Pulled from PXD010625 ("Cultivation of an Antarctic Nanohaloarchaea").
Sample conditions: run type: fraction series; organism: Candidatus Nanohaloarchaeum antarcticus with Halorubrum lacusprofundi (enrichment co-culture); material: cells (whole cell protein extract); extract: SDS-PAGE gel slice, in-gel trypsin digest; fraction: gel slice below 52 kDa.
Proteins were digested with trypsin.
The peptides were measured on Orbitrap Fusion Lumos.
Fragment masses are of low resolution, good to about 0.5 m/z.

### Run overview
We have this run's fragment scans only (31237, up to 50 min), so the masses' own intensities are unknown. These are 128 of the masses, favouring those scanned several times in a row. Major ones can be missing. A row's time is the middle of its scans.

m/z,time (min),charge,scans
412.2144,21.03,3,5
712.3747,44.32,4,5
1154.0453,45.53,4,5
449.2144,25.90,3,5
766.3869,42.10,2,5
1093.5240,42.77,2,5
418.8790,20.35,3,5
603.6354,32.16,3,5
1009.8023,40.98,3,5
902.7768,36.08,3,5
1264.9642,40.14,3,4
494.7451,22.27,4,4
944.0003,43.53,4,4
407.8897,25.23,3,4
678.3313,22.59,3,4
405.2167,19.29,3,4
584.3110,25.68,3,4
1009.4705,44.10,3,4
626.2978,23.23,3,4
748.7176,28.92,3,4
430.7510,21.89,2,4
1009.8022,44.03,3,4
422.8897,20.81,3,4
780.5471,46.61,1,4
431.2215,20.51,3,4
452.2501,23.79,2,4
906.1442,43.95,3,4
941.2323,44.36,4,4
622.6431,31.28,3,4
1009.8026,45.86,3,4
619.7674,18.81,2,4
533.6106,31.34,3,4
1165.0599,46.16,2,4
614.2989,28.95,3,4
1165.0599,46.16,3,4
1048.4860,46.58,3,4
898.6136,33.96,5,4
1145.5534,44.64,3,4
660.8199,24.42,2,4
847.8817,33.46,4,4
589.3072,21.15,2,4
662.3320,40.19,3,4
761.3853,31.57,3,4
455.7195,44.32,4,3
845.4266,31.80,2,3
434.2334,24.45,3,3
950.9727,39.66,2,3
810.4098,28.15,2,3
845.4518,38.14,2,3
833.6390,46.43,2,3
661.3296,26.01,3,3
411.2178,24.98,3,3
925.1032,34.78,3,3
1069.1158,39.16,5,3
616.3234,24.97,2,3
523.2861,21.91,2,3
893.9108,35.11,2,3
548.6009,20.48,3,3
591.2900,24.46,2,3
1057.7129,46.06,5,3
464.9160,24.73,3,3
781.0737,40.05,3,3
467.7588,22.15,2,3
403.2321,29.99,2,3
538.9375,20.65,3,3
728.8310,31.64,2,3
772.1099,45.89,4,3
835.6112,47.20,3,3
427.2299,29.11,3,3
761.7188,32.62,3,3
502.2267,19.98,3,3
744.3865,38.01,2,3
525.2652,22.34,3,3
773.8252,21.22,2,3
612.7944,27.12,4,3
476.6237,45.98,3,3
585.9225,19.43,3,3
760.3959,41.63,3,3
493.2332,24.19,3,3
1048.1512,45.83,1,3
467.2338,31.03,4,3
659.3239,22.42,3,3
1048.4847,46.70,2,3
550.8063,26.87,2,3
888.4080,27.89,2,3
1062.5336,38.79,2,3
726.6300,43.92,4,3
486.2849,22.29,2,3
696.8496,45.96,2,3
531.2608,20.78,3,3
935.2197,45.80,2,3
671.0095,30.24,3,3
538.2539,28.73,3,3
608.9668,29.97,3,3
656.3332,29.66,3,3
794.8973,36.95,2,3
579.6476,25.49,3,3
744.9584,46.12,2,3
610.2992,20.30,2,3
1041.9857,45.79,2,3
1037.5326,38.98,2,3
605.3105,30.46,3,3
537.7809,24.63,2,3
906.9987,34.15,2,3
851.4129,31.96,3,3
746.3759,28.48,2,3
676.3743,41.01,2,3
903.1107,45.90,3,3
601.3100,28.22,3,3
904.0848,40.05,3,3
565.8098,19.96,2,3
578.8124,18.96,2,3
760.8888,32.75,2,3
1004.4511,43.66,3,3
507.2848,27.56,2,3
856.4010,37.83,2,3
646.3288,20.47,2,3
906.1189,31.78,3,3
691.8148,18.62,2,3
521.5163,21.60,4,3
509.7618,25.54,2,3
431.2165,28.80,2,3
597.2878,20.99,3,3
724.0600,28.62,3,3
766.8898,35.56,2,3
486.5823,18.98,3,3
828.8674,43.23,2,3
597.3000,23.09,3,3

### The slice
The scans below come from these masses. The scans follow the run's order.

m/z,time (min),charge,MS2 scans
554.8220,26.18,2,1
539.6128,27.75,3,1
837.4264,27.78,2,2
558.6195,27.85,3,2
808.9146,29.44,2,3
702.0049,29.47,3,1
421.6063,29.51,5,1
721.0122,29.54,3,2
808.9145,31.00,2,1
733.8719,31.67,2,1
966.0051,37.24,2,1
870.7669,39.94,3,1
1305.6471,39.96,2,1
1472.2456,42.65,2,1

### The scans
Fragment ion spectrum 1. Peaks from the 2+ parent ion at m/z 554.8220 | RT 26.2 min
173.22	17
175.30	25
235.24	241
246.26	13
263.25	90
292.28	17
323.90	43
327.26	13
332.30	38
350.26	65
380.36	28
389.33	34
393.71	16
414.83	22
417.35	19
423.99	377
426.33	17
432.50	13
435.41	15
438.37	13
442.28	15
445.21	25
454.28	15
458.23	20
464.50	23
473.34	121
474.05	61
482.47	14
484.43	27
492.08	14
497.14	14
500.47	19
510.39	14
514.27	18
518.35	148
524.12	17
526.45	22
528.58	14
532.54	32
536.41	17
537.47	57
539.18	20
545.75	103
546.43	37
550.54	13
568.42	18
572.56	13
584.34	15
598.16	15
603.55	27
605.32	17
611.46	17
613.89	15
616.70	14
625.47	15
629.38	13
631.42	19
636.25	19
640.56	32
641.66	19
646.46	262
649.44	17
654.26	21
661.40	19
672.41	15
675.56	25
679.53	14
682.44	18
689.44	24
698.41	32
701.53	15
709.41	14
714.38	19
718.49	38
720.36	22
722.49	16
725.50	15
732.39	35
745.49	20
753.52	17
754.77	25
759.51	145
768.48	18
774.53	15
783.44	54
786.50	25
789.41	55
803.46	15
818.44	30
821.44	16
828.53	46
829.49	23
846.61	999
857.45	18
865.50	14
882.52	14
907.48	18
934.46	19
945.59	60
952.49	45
Annotation: 846.61: y7, 423.99: y7++, 646.46: y5, 235.24: a2, 518.35: y4, 759.51: y6, 473.34: y8++, 545.75: precursor-H2O++, 263.25: b2, 350.26: b3, 945.59: y8, 828.53: y7-H2O, 323.90: y5++, 332.30: b3-H2O, 389.33: y3, 380.36: y6++, 175.30: y1, 720.36: b6
Possible peptides:
  YVSLKETIR [very high, 99%]

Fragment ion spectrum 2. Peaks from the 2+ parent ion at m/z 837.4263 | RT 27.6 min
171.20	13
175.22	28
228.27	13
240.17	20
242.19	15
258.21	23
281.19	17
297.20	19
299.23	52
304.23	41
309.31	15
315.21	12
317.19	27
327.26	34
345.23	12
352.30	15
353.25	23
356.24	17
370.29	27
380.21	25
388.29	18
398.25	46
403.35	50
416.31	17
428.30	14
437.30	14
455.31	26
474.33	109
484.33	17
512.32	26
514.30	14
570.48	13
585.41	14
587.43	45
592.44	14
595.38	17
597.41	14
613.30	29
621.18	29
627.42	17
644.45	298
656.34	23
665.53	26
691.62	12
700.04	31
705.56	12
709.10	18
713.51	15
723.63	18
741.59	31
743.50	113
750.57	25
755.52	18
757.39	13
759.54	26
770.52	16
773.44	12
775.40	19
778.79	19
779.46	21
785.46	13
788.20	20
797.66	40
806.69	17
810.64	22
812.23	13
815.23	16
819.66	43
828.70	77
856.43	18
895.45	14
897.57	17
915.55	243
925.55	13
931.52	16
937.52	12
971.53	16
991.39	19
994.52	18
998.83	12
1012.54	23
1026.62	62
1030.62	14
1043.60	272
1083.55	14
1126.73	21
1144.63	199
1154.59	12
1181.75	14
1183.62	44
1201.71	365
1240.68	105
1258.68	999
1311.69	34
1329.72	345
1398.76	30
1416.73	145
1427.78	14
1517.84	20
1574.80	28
Annotation: 1258.68: y12, 1201.71: y11, 1329.72: y13, 644.45: y6, 1043.60: y9, 915.55: y8, 1144.63: y10, 1416.73: y14, 743.50: y7, 474.33: y4, 1240.68: y12-H2O, 828.70: precursor-H2O++, 1026.62: y9-NH3, 403.35: y3, 398.25: b5-H2O, 587.43: y5, 304.23: y2, 1311.69: y13-H2O, 327.26: b4-H2O, 700.04: y14-H2O++, 1398.76: y14-H2O, 613.30: b8-H2O, 1574.80: y16, 175.22: y1, 317.19: a4, 512.32: b7-H2O, 455.31: b6-H2O, 665.53: y13++, 656.34: y13-H2O++, 1012.54: b11-H2O, 258.21: b3, 1126.73: y10-H2O, 240.17: b3-H2O, 1517.84: y15
Possible peptides:
  VGTSAGGTQD[Carbamidomethyl]VGLAVER [high, 90%]

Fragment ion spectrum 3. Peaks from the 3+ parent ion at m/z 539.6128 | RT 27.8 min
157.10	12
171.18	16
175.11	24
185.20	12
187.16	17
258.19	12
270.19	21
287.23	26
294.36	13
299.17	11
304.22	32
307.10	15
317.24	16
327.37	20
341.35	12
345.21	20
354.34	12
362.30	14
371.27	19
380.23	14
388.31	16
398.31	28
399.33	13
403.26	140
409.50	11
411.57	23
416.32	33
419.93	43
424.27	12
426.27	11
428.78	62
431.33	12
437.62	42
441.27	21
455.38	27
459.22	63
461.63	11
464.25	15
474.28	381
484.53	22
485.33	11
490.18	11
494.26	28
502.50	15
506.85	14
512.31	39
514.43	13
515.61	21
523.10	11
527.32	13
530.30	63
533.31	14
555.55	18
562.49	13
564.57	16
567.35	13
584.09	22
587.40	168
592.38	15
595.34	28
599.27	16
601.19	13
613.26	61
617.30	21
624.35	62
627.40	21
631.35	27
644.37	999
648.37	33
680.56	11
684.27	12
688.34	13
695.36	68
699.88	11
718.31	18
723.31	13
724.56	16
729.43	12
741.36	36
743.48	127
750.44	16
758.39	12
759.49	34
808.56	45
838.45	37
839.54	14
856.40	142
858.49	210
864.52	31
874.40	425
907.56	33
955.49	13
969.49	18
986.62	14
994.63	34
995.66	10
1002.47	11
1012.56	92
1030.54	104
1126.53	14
Against scan 2, the neutral mass is about 57.02 Da lighter. Shared peaks include scan 2's y1, y2, y3, y4, y5, y6 and y7. Shifted by that mass: scan 2's y8 to 858.49.
Annotation: 644.37: y6, 874.40: b10, 474.28: y4, 858.49: y8, 587.40: y5, 856.40: b10-H2O, 403.26: y3, 743.48: y7, 1030.54: b12, 1012.56: b12-H2O, 530.30: b7, 428.78: b10-H2O++, 512.31: b7-H2O, 741.36: b9-H2O, 648.37: b15-H2O++, 416.32: b5, 304.22: y2, 398.31: b5-H2O, 631.35: b8, 287.23: y2-NH3, 175.11: y1, 627.40: y6-NH3, 345.21: b4
Possible peptides:
  VGTSAGGTQDVGLAVER [very high, 99%]

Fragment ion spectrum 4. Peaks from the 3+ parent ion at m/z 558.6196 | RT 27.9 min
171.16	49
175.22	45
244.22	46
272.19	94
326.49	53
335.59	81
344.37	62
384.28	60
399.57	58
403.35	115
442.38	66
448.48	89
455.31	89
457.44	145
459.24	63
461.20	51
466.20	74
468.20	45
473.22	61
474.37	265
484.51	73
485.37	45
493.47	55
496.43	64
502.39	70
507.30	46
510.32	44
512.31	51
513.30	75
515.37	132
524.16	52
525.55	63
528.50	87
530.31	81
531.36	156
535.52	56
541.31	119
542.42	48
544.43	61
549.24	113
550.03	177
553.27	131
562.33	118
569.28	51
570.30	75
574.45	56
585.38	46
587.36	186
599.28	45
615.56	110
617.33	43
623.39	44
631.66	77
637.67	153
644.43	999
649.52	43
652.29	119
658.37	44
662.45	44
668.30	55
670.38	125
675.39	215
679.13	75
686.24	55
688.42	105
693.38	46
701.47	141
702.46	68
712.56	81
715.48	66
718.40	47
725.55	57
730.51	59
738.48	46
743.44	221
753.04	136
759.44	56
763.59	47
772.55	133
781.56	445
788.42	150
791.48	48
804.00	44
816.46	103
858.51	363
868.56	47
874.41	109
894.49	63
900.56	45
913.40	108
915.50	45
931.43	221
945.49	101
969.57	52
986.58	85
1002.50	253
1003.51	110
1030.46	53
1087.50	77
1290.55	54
The same neutral mass as scan 2, at another charge and at about the same time. A modification may sit on another residue here, which would move the fragments between the two sites. Recurring here: scan 2's y1, y3, y4, y6 and y7.
Annotation: 644.43: y6, 858.51: y8, 474.37: y4, 743.44: y7, 931.43: b10, 587.36: y5 or b7, 457.44: b10-H2O++, 670.38: b8-H2O, 403.35: y3, 913.40: b10-H2O, 688.42: b8, 816.46: b9, 455.31: b5-H2O, 986.58: y9, 530.31: b6, 473.22: b5, 384.28: b4-H2O, 725.55: y7-H2O, 759.44: y16++, 1030.46: b11, 969.57: y9-NH3, 512.31: b6-H2O, 175.22: y1
Possible peptides:
  [Carbamidomethyl]-VGTSAGGTQDVGLAVER [moderate, 75%]

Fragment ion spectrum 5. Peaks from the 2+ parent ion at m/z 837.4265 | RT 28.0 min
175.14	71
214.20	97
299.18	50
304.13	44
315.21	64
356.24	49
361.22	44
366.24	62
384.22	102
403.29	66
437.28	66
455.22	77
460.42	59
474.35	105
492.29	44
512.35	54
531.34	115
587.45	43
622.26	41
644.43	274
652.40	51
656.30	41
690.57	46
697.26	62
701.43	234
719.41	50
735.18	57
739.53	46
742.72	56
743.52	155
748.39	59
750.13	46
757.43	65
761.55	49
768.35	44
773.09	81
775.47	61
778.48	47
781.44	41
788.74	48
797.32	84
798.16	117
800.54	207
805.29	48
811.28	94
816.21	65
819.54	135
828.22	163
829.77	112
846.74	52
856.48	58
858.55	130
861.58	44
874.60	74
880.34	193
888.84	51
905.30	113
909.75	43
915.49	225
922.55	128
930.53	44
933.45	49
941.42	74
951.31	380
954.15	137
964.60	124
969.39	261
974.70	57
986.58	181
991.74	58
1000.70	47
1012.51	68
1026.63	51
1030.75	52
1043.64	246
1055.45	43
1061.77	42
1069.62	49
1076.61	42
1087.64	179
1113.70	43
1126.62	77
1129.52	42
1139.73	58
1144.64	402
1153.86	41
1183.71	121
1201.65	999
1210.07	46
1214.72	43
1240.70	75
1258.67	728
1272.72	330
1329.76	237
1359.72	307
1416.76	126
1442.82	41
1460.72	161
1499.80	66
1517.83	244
The same precursor as scan 2 and at about the same time. A modification may sit on another residue here, which would move the fragments between the two sites. Shared peaks include that scan's y1, y2, y3, y4, y5, y6 and y7.
Annotation: 1201.65: y12, 1144.64: y11, 1272.72: y13, 1359.72: y14, 644.43: y6, 1517.83: y16, 986.58: y9, 1087.64: y10, 1460.72: y15, 743.52: y7, 858.55: y8, 1183.71: y12-H2O or b13-NH3, 474.35: y4, 384.22: b4-H2O, 214.20: b2, 455.22: b5-H2O, 1126.62: y11-H2O, 175.14: y1, 1012.51: b11-H2O, 403.29: y3, 315.21: b3, 512.35: b6-H2O, 304.13: y2, 587.45: y5, 1442.82: y15-H2O
Possible peptides:
  [Carbamidomethyl]-VGTSAGGTQDVGLAVER [moderate, 75%]

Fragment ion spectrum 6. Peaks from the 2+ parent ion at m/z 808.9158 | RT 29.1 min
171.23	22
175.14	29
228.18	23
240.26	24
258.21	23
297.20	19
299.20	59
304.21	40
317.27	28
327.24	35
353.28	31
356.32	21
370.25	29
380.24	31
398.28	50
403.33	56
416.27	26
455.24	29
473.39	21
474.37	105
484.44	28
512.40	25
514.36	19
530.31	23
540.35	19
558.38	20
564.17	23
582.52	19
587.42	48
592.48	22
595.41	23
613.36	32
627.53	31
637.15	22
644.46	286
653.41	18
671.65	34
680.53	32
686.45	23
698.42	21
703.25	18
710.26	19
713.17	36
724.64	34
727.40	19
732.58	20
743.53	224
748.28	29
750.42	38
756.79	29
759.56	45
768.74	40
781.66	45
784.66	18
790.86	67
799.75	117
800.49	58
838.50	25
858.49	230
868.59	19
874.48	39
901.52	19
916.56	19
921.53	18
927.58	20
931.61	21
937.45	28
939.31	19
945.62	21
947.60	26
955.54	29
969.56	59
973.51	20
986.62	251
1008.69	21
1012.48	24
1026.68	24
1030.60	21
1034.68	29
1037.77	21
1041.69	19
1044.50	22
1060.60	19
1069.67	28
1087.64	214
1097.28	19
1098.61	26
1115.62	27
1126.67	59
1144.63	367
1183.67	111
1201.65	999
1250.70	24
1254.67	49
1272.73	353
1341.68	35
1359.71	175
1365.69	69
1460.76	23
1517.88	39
The same neutral mass as scan 3, in a different charge state. Recurring here: scan 3's y1, y2, y3, y4, y5, y6, y7 and y8.
Annotation: 1201.65: y12, 1144.63: y11, 1272.73: y13, 644.46: y6, 986.62: y9, 858.49: y8, 743.53: y7, 1087.64: y10, 1359.71: y14, 799.75: precursor-H2O++, 1183.67: y12-H2O, 474.37: y4, 969.56: y9-NH3, 403.33: y3, 398.28: b5-H2O, 1254.67: y13-H2O, 587.42: y5, 304.21: y2, 874.48: b10, 1517.88: y16, 1341.68: y14-H2O, 327.24: b4-H2O, 613.36: b8-H2O, 680.53: y14++, 455.24: b6-H2O, 955.54: b11-H2O, 175.14: y1, 1069.67: y10-H2O, 317.27: a4, 1115.62: a13, 416.27: b5, 512.40: b7-H2O, 1012.48: b12-H2O, 240.26: b3-H2O, 258.21: b3, 1460.76: y15, 530.31: b7, 473.39: b6, 1030.60: b12, 973.51: b11
Possible peptides:
  VGTSAGGTQDVGLAVER [very high, 99%]

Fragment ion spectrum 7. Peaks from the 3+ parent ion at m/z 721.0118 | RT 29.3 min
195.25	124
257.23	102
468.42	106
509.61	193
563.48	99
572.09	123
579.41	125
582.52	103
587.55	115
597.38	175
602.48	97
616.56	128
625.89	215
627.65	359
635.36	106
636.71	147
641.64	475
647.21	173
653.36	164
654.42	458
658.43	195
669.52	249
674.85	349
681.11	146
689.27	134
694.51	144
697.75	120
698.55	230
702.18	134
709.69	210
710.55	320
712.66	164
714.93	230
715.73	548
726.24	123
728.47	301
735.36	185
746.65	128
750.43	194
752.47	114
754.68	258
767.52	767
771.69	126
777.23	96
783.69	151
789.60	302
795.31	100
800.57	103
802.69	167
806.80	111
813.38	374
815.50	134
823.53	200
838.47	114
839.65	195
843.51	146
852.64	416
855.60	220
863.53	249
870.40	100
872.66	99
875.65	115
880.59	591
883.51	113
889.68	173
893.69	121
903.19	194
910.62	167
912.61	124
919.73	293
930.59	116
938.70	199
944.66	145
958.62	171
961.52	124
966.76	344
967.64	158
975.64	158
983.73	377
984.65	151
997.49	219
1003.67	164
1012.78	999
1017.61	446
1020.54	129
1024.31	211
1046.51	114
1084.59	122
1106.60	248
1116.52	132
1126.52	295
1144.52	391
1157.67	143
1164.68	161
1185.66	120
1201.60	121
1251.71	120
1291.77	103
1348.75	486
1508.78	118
Annotation: 1012.78: y17++, 767.52: y6, 880.59: y7, 1348.75: y11, 641.64: b11++, 654.42: y5, 1017.61: y8, 1144.52: b10, 813.38: b7, 674.85: y11++, 1126.52: b10-H2O, 919.73: y15++, 863.53: y7-NH3, 997.49: b9, 750.43: y6-NH3, 597.38: y4, 653.36: b6, 1164.68: y9, 944.66: b16++, 195.25: b2, 1251.71: y10, 1508.78: y12, 838.47: b15-H2O++, 468.42: y3, 635.36: b6-H2O, 257.23: y2-NH3, 795.31: b7-H2O
Possible peptides:
  HGEESLC[Carbamidomethyl]PSFHIIGEH[Carbamidomethyl]VR [moderate, 70%]
  HGEESLC[Carbamidomethyl]PSFHIIGE[Carbamidomethyl]HVR [very low, 5%]
The fragments leave the site open.

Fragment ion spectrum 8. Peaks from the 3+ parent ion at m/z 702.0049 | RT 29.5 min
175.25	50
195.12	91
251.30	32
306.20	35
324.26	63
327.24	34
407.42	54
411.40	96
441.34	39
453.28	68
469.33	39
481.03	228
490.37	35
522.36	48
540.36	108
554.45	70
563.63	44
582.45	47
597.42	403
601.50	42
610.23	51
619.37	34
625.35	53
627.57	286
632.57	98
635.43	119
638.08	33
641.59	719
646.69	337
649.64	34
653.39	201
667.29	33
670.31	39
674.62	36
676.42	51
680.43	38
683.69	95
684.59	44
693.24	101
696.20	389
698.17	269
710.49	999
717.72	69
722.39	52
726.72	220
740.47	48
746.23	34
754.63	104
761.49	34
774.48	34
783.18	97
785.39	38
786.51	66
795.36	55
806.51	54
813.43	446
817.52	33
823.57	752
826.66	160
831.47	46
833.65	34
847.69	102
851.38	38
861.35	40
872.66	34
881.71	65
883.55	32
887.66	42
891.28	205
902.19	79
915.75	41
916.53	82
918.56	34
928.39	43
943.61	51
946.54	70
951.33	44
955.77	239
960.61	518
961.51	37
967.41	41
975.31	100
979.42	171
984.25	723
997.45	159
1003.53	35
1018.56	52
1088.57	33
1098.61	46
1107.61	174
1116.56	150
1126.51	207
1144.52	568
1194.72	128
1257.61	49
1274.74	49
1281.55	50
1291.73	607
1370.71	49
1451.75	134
Annotation: 710.49: y6, 823.57: y7, 984.25: y17++, 641.59: b11++, 1291.73: y11, 1144.52: b10, 960.61: y8, 813.43: b7, 597.42: y5, 696.20: precursor-H2O+++, 646.69: y11++, 698.17: b12++, 955.77: y16++, 481.03: y8++, 726.72: y12++, 1126.51: b10-H2O, 891.28: y15++, 653.39: b6, 1107.61: y9, 979.42: b9-H2O, 826.66: y14++, 997.45: b9, 1116.56: a10, 1451.75: y12, 1194.72: y10, 635.43: b6-H2O, 540.36: y4, 754.63: b13++, 847.69: b15++, 632.57: b11-H2O++, 783.18: y13++ or b14++, 411.40: y3, 195.12: b2, 554.45: y9++, 453.28: b4, 324.26: b3, 795.36: b7-H2O, 806.51: y7-NH3, 625.35: a6, 943.61: y8-NH3, 1281.55: b11, 175.25: y1, 1274.74: y11-NH3, 785.39: a7, 961.51: y8 isotope, 306.20: b3-H2O, 327.24: b6++
Possible peptides:
  HGEESLC[Carbamidomethyl]PSFHIIGEHVR [very high, 99%]

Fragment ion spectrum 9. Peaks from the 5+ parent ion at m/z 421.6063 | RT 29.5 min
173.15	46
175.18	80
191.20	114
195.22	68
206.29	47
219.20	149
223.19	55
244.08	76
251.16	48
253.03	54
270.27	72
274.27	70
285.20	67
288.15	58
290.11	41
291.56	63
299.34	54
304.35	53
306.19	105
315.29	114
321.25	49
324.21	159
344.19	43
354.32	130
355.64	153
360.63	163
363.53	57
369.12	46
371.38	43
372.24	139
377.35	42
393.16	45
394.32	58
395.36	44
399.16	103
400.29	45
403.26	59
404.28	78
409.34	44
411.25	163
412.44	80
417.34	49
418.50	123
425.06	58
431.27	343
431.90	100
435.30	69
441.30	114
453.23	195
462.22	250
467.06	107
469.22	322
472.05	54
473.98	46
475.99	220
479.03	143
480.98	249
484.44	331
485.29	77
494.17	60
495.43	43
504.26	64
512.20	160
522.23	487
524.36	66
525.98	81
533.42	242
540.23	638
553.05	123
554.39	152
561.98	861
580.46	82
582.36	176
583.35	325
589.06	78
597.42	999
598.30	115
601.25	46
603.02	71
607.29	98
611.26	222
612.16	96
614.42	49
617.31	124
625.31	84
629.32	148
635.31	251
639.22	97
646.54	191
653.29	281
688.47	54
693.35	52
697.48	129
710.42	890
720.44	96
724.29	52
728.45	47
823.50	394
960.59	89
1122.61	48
Same neutral mass as scan 8, in a different charge state and at about the same time. Shared peaks include scan 8's y3, y5, y6, y7, y8, y8++, y9++ and y11++.
Annotation: 597.42: y5, 710.42: y6, 540.23: b5 or y4, 823.50: y7, 431.27: y11+++, 653.29: b6, 635.31: b6-H2O, 480.98: y8++, 611.26: b16+++, 453.23: b4, 646.54: y11++, 411.25: y3, 512.20: a5, 324.21: b3, 554.39: y9++, 598.30: y5 isotope, 306.19: b3-H2O, 399.16: y10+++, 960.59: y8, 625.31: a6, 175.18: y1, 274.27: y2, 195.22: b2, 693.35: y6-NH3
Possible peptides:
  HGEESLC[Carbamidomethyl]PSFHIIGEHVR [very high, 99%]

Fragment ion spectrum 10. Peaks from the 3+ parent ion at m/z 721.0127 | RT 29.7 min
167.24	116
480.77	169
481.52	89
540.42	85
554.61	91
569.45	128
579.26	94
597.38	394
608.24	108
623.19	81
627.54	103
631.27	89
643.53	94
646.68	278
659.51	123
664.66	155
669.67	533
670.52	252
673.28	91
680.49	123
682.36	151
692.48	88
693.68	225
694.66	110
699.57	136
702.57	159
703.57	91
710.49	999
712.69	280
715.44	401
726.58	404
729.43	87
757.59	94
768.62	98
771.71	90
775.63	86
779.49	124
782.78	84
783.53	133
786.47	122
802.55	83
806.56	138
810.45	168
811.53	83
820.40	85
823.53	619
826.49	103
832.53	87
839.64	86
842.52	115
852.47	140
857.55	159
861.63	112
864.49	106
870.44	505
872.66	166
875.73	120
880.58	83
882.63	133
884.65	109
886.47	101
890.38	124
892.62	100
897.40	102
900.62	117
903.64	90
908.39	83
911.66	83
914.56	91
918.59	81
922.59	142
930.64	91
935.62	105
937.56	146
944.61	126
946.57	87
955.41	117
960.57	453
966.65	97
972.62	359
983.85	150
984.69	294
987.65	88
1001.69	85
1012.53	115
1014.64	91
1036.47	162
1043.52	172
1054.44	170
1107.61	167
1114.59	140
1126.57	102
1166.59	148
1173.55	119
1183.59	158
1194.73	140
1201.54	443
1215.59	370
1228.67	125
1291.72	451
Annotation: 710.49: y6, 823.53: y7, 669.67: b11++, 870.44: b7, 960.57: y8, 1291.72: y11, 1201.54: b10, 726.58: y12++ or b12++, 715.44: precursor-H2O+++, 597.38: y5, 646.68: y11++, 1054.44: b9, 1107.61: y9, 1036.47: b9-H2O, 682.36: a6, 1194.73: y10, 944.61: b16++, 955.41: y16++, 826.49: y14++, 579.26: b5-H2O or y5-H2O, 554.61: y9++, 540.42: y4
Possible peptides:
  H[Carbamidomethyl]GEESLC[Carbamidomethyl]PSFHIIGEHVR [low, 40%]
  HGE[Carbamidomethyl]ESLC[Carbamidomethyl]PSFHIIGEHVR [very low, 15%]
  HGEE[Carbamidomethyl]SLC[Carbamidomethyl]PSFHIIGEHVR [very low, 15%]
The fragments leave the site open.

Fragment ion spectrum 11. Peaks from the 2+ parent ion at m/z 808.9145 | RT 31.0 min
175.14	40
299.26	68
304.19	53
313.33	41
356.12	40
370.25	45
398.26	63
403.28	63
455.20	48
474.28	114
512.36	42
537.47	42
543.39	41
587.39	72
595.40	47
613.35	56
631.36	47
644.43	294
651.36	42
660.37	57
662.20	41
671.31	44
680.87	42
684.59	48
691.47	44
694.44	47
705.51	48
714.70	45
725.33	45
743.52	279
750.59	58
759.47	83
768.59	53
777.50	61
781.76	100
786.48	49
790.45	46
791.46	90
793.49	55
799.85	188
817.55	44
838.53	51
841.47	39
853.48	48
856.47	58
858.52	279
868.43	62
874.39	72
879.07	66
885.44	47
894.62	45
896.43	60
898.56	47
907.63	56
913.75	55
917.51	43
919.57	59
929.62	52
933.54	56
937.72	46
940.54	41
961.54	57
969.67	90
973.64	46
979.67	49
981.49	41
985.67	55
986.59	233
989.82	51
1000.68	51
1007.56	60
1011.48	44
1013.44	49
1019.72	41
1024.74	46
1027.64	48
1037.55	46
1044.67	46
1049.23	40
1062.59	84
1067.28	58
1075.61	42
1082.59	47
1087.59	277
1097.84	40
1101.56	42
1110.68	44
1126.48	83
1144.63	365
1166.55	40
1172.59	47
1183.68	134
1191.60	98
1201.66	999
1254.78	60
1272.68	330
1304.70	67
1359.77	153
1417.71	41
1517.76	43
The same neutral mass as scan 3, at another charge, but 3 min later. Recurring here: scan 3's y1, y2, y3, y4, y5, y6, y7 and y8.
Annotation: 1201.66: y12, 1144.63: y11, 1272.68: y13, 644.43: y6, 743.52: y7, 858.52: y8, 1087.59: y10, 986.59: y9, 799.85: precursor-H2O++, 1359.77: y14, 1183.68: y12-H2O, 474.28: y4, 1126.48: b13-NH3, 759.47: b9 or y16++, 587.39: y5, 874.39: b10, 398.26: b5-H2O, 403.28: y3, 1254.78: y13-H2O, 856.47: b10-H2O, 613.35: b8-H2O, 304.19: y2, 1013.44: b12-NH3, 455.20: b6-H2O, 631.36: b8, 973.64: b11, 1517.76: y16, 512.36: b7-H2O, 175.14: y1, 841.47: y8-NH3
Possible peptides:
  VGTSAGGTQDVGLAVER [very high, 99%]

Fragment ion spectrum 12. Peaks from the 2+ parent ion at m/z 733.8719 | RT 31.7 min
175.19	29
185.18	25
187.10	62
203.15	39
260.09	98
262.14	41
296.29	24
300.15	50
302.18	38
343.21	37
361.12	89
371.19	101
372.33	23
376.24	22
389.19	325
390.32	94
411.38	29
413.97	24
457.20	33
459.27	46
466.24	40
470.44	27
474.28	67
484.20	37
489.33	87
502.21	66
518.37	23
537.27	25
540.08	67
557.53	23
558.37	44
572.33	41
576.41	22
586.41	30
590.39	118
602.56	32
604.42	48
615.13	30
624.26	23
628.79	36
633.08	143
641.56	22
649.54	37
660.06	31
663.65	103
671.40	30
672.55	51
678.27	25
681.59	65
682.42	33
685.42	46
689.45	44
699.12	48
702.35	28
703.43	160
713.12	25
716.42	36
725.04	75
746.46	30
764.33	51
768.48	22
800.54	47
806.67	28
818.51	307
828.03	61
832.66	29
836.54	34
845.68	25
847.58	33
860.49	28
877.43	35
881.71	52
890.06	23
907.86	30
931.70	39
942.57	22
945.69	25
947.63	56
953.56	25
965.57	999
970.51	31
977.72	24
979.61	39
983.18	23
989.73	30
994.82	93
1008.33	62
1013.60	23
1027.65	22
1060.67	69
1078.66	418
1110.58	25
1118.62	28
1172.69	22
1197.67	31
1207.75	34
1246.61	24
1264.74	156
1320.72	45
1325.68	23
Annotation: -
Possible peptides: no peptide assigned

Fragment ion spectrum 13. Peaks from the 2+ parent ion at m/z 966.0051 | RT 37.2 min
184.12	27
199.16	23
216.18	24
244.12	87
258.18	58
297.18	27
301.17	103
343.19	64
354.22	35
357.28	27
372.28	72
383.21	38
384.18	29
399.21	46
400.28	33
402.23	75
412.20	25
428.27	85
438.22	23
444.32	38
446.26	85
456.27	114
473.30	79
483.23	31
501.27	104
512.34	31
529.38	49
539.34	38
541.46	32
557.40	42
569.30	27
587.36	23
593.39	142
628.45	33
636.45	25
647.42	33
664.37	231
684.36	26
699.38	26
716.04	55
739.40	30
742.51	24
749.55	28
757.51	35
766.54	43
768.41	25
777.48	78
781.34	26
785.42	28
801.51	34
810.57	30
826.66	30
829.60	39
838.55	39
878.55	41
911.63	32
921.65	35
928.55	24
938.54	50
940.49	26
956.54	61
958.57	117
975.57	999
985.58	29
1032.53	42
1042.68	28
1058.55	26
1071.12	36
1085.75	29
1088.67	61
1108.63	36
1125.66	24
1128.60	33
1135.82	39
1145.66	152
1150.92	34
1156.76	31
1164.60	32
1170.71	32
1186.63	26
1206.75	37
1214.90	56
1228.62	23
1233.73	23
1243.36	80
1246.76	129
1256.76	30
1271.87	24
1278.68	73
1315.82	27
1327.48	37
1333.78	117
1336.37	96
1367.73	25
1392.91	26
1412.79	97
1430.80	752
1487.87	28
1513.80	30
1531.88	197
Annotation: 975.57: y9, 1430.80: y14, 664.37: y6, 1531.88: y15, 1145.66: y11, 593.39: y5, 1246.76: y12, 958.57: y9-NH3, 1333.78: y13, 501.27: b5, 301.17: b3, 1412.79: y14-H2O, 244.12: b2, 428.27: y4-H2O, 446.26: y4, 473.30: a5, 777.48: y7, 956.54: b10, 1088.67: y10, 258.18: y2-NH3, 938.54: b10-H2O, 878.55: y8, 1128.60: y11-NH3, 647.42: y6-NH3, 400.28: b4, 483.23: b5-H2O, 1513.80: y15-H2O, 1315.82: y13-H2O, 768.41: b8-H2O, 216.18: a2, 1228.62: y12-H2O
Possible peptides:
  GWGVTPSTGIPTIAFGNQK [very high, 99%]

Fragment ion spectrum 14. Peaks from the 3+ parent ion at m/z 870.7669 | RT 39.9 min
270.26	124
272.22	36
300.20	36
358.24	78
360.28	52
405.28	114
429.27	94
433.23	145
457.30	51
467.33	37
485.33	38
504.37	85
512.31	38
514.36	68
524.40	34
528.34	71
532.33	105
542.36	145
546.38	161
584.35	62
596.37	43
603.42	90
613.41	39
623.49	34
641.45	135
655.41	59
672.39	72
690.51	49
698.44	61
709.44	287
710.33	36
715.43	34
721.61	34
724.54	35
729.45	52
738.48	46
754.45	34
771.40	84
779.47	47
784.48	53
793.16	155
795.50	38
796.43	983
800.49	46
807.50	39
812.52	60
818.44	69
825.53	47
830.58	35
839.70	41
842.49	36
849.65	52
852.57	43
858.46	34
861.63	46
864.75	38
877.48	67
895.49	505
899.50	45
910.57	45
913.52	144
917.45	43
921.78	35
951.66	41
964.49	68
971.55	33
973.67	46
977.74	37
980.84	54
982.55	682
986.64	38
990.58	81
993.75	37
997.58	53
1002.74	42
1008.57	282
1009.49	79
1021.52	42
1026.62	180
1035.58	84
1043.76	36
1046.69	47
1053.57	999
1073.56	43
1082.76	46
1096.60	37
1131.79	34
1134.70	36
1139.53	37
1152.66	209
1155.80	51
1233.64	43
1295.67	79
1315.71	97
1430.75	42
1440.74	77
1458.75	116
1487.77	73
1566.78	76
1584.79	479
Annotation: 1053.57: y9, 796.43: y6, 982.55: y8, 895.49: y7, 1584.79: y14, 709.44: y5, 1008.57: b10-H2O, 1152.66: y10, 1026.62: b10, 546.38: y4, 793.16: y14++, 542.36: b5, 913.52: b9, 641.45: b6, 1458.75: b14, 1315.71: y11, 429.27: b4, 1295.67: b13, 1009.49: b10-H2O isotope, 1440.74: b14-H2O, 1566.78: y14-H2O, 1487.77: y13, 528.34: y4-H2O, 964.49: y8-H2O, 877.48: y7-H2O, 698.44: b7, 812.52: b8, 360.28: y3, 1430.75: y12, 951.66: b19++, 795.50: b8-NH3, 710.33: y5 isotope, 272.22: a3, 300.20: b3, 1134.70: y10-H2O, 623.49: b6-H2O, 524.40: b5-H2O, 858.46: b17++
Possible peptides:
  ALDELVGNTIPGDYVASVSYWNAR [very high, 99%]

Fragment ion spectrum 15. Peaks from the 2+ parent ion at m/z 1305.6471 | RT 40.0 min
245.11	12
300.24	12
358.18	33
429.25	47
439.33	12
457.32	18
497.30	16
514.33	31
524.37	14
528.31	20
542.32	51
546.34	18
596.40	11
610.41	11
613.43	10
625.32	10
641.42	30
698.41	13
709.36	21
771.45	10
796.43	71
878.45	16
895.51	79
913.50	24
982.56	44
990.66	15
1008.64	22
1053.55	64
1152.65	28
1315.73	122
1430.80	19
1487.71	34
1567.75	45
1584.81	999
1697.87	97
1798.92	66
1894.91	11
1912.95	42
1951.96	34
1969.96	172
Same neutral mass as scan 14, in a different charge state and at about the same time. Recurring here: scan 14's y5, y6, y8, y9, y10, y11, y13 and y14.
Annotation: 1584.81: y14, 1969.96: y18, 1315.73: y11, 1697.87: y15, 796.43: y6, 1798.92: y16, 1053.55: y9, 542.32: b5, 429.25: b4, 1567.75: y14-NH3, 982.56: y8, 1912.95: y17, 1951.96: y18-H2O, 1487.71: y13, 514.33: a5, 641.42: b6, 1152.65: y10, 913.50: b9, 1008.64: b10-H2O, 709.36: y5, 528.31: y4-H2O, 546.34: y4, 878.45: y7-NH3, 524.37: b5-H2O, 698.41: b7, 300.24: b3, 613.43: a6
Possible peptides:
  ALDELVGNTIPGDYVASVSYWNAR [very high, 99%]

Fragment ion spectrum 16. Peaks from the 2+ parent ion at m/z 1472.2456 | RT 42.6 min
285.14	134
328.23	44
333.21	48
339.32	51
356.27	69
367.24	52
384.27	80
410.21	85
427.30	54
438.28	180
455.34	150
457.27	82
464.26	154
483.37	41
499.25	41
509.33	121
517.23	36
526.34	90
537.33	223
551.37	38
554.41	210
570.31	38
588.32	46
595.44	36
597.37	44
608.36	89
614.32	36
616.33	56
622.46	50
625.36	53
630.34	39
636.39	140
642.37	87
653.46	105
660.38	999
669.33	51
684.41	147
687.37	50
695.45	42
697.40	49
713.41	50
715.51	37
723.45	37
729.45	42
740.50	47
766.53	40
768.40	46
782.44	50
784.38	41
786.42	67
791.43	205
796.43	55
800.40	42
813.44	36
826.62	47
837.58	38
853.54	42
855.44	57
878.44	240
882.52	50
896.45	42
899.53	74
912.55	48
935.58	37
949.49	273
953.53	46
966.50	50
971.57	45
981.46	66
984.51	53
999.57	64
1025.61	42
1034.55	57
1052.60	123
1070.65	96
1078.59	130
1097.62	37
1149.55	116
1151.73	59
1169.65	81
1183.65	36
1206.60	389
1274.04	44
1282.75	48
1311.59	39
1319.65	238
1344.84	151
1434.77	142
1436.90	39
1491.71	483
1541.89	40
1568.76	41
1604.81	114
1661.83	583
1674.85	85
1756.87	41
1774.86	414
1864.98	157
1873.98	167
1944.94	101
Annotation: 660.38: y6, 537.33: b6-NH3, 554.41: b6, 791.43: y7, 438.28: b5-NH3, 1864.98: b21-NH3, 464.26: y4, 455.34: b5, 1434.77: y30-H2O++, 636.39: b7-NH3, 285.14: b3, 653.46: b7, 1944.94: y20, 526.34: a6, 642.37: y6-H2O, 384.27: b4, 356.27: a4, 981.46: b11-H2O, 999.57: b11, 855.44: b9, 427.30: a5, 625.36: a7, 367.24: b4-NH3, 333.21: y3, 912.55: b10, 740.50: b8, 971.57: a11, 837.58: b9-H2O, 723.45: b8-NH3
Possible peptides:
  GNLVAVVSDGSSVLGLGDIGAEAAMPVMEGK [high, 85%]

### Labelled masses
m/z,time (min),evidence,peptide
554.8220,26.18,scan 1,YVSLKETIR
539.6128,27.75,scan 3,VGTSAGGTQDVGLAVER
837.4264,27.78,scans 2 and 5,VGTSAGGTQD[Carbamidomethyl]VGLAVER
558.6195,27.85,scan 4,[Carbamidomethyl]-VGTSAGGTQDVGLAVER (uncertain)
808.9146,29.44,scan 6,VGTSAGGTQDVGLAVER
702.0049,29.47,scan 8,HGEESLC[Carbamidomethyl]PSFHIIGEHVR
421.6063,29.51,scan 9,HGEESLC[Carbamidomethyl]PSFHIIGEHVR
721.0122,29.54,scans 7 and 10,HGEESLC[Carbamidomethyl]PSFHIIGEH[Carbamidomethyl]VR (uncertain)
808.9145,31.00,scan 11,VGTSAGGTQDVGLAVER
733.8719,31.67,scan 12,no label
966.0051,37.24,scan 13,GWGVTPSTGIPTIAFGNQK
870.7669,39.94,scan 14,ALDELVGNTIPGDYVASVSYWNAR
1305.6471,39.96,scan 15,ALDELVGNTIPGDYVASVSYWNAR
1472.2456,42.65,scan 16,GNLVAVVSDGSSVLGLGDIGAEAAMPVMEGK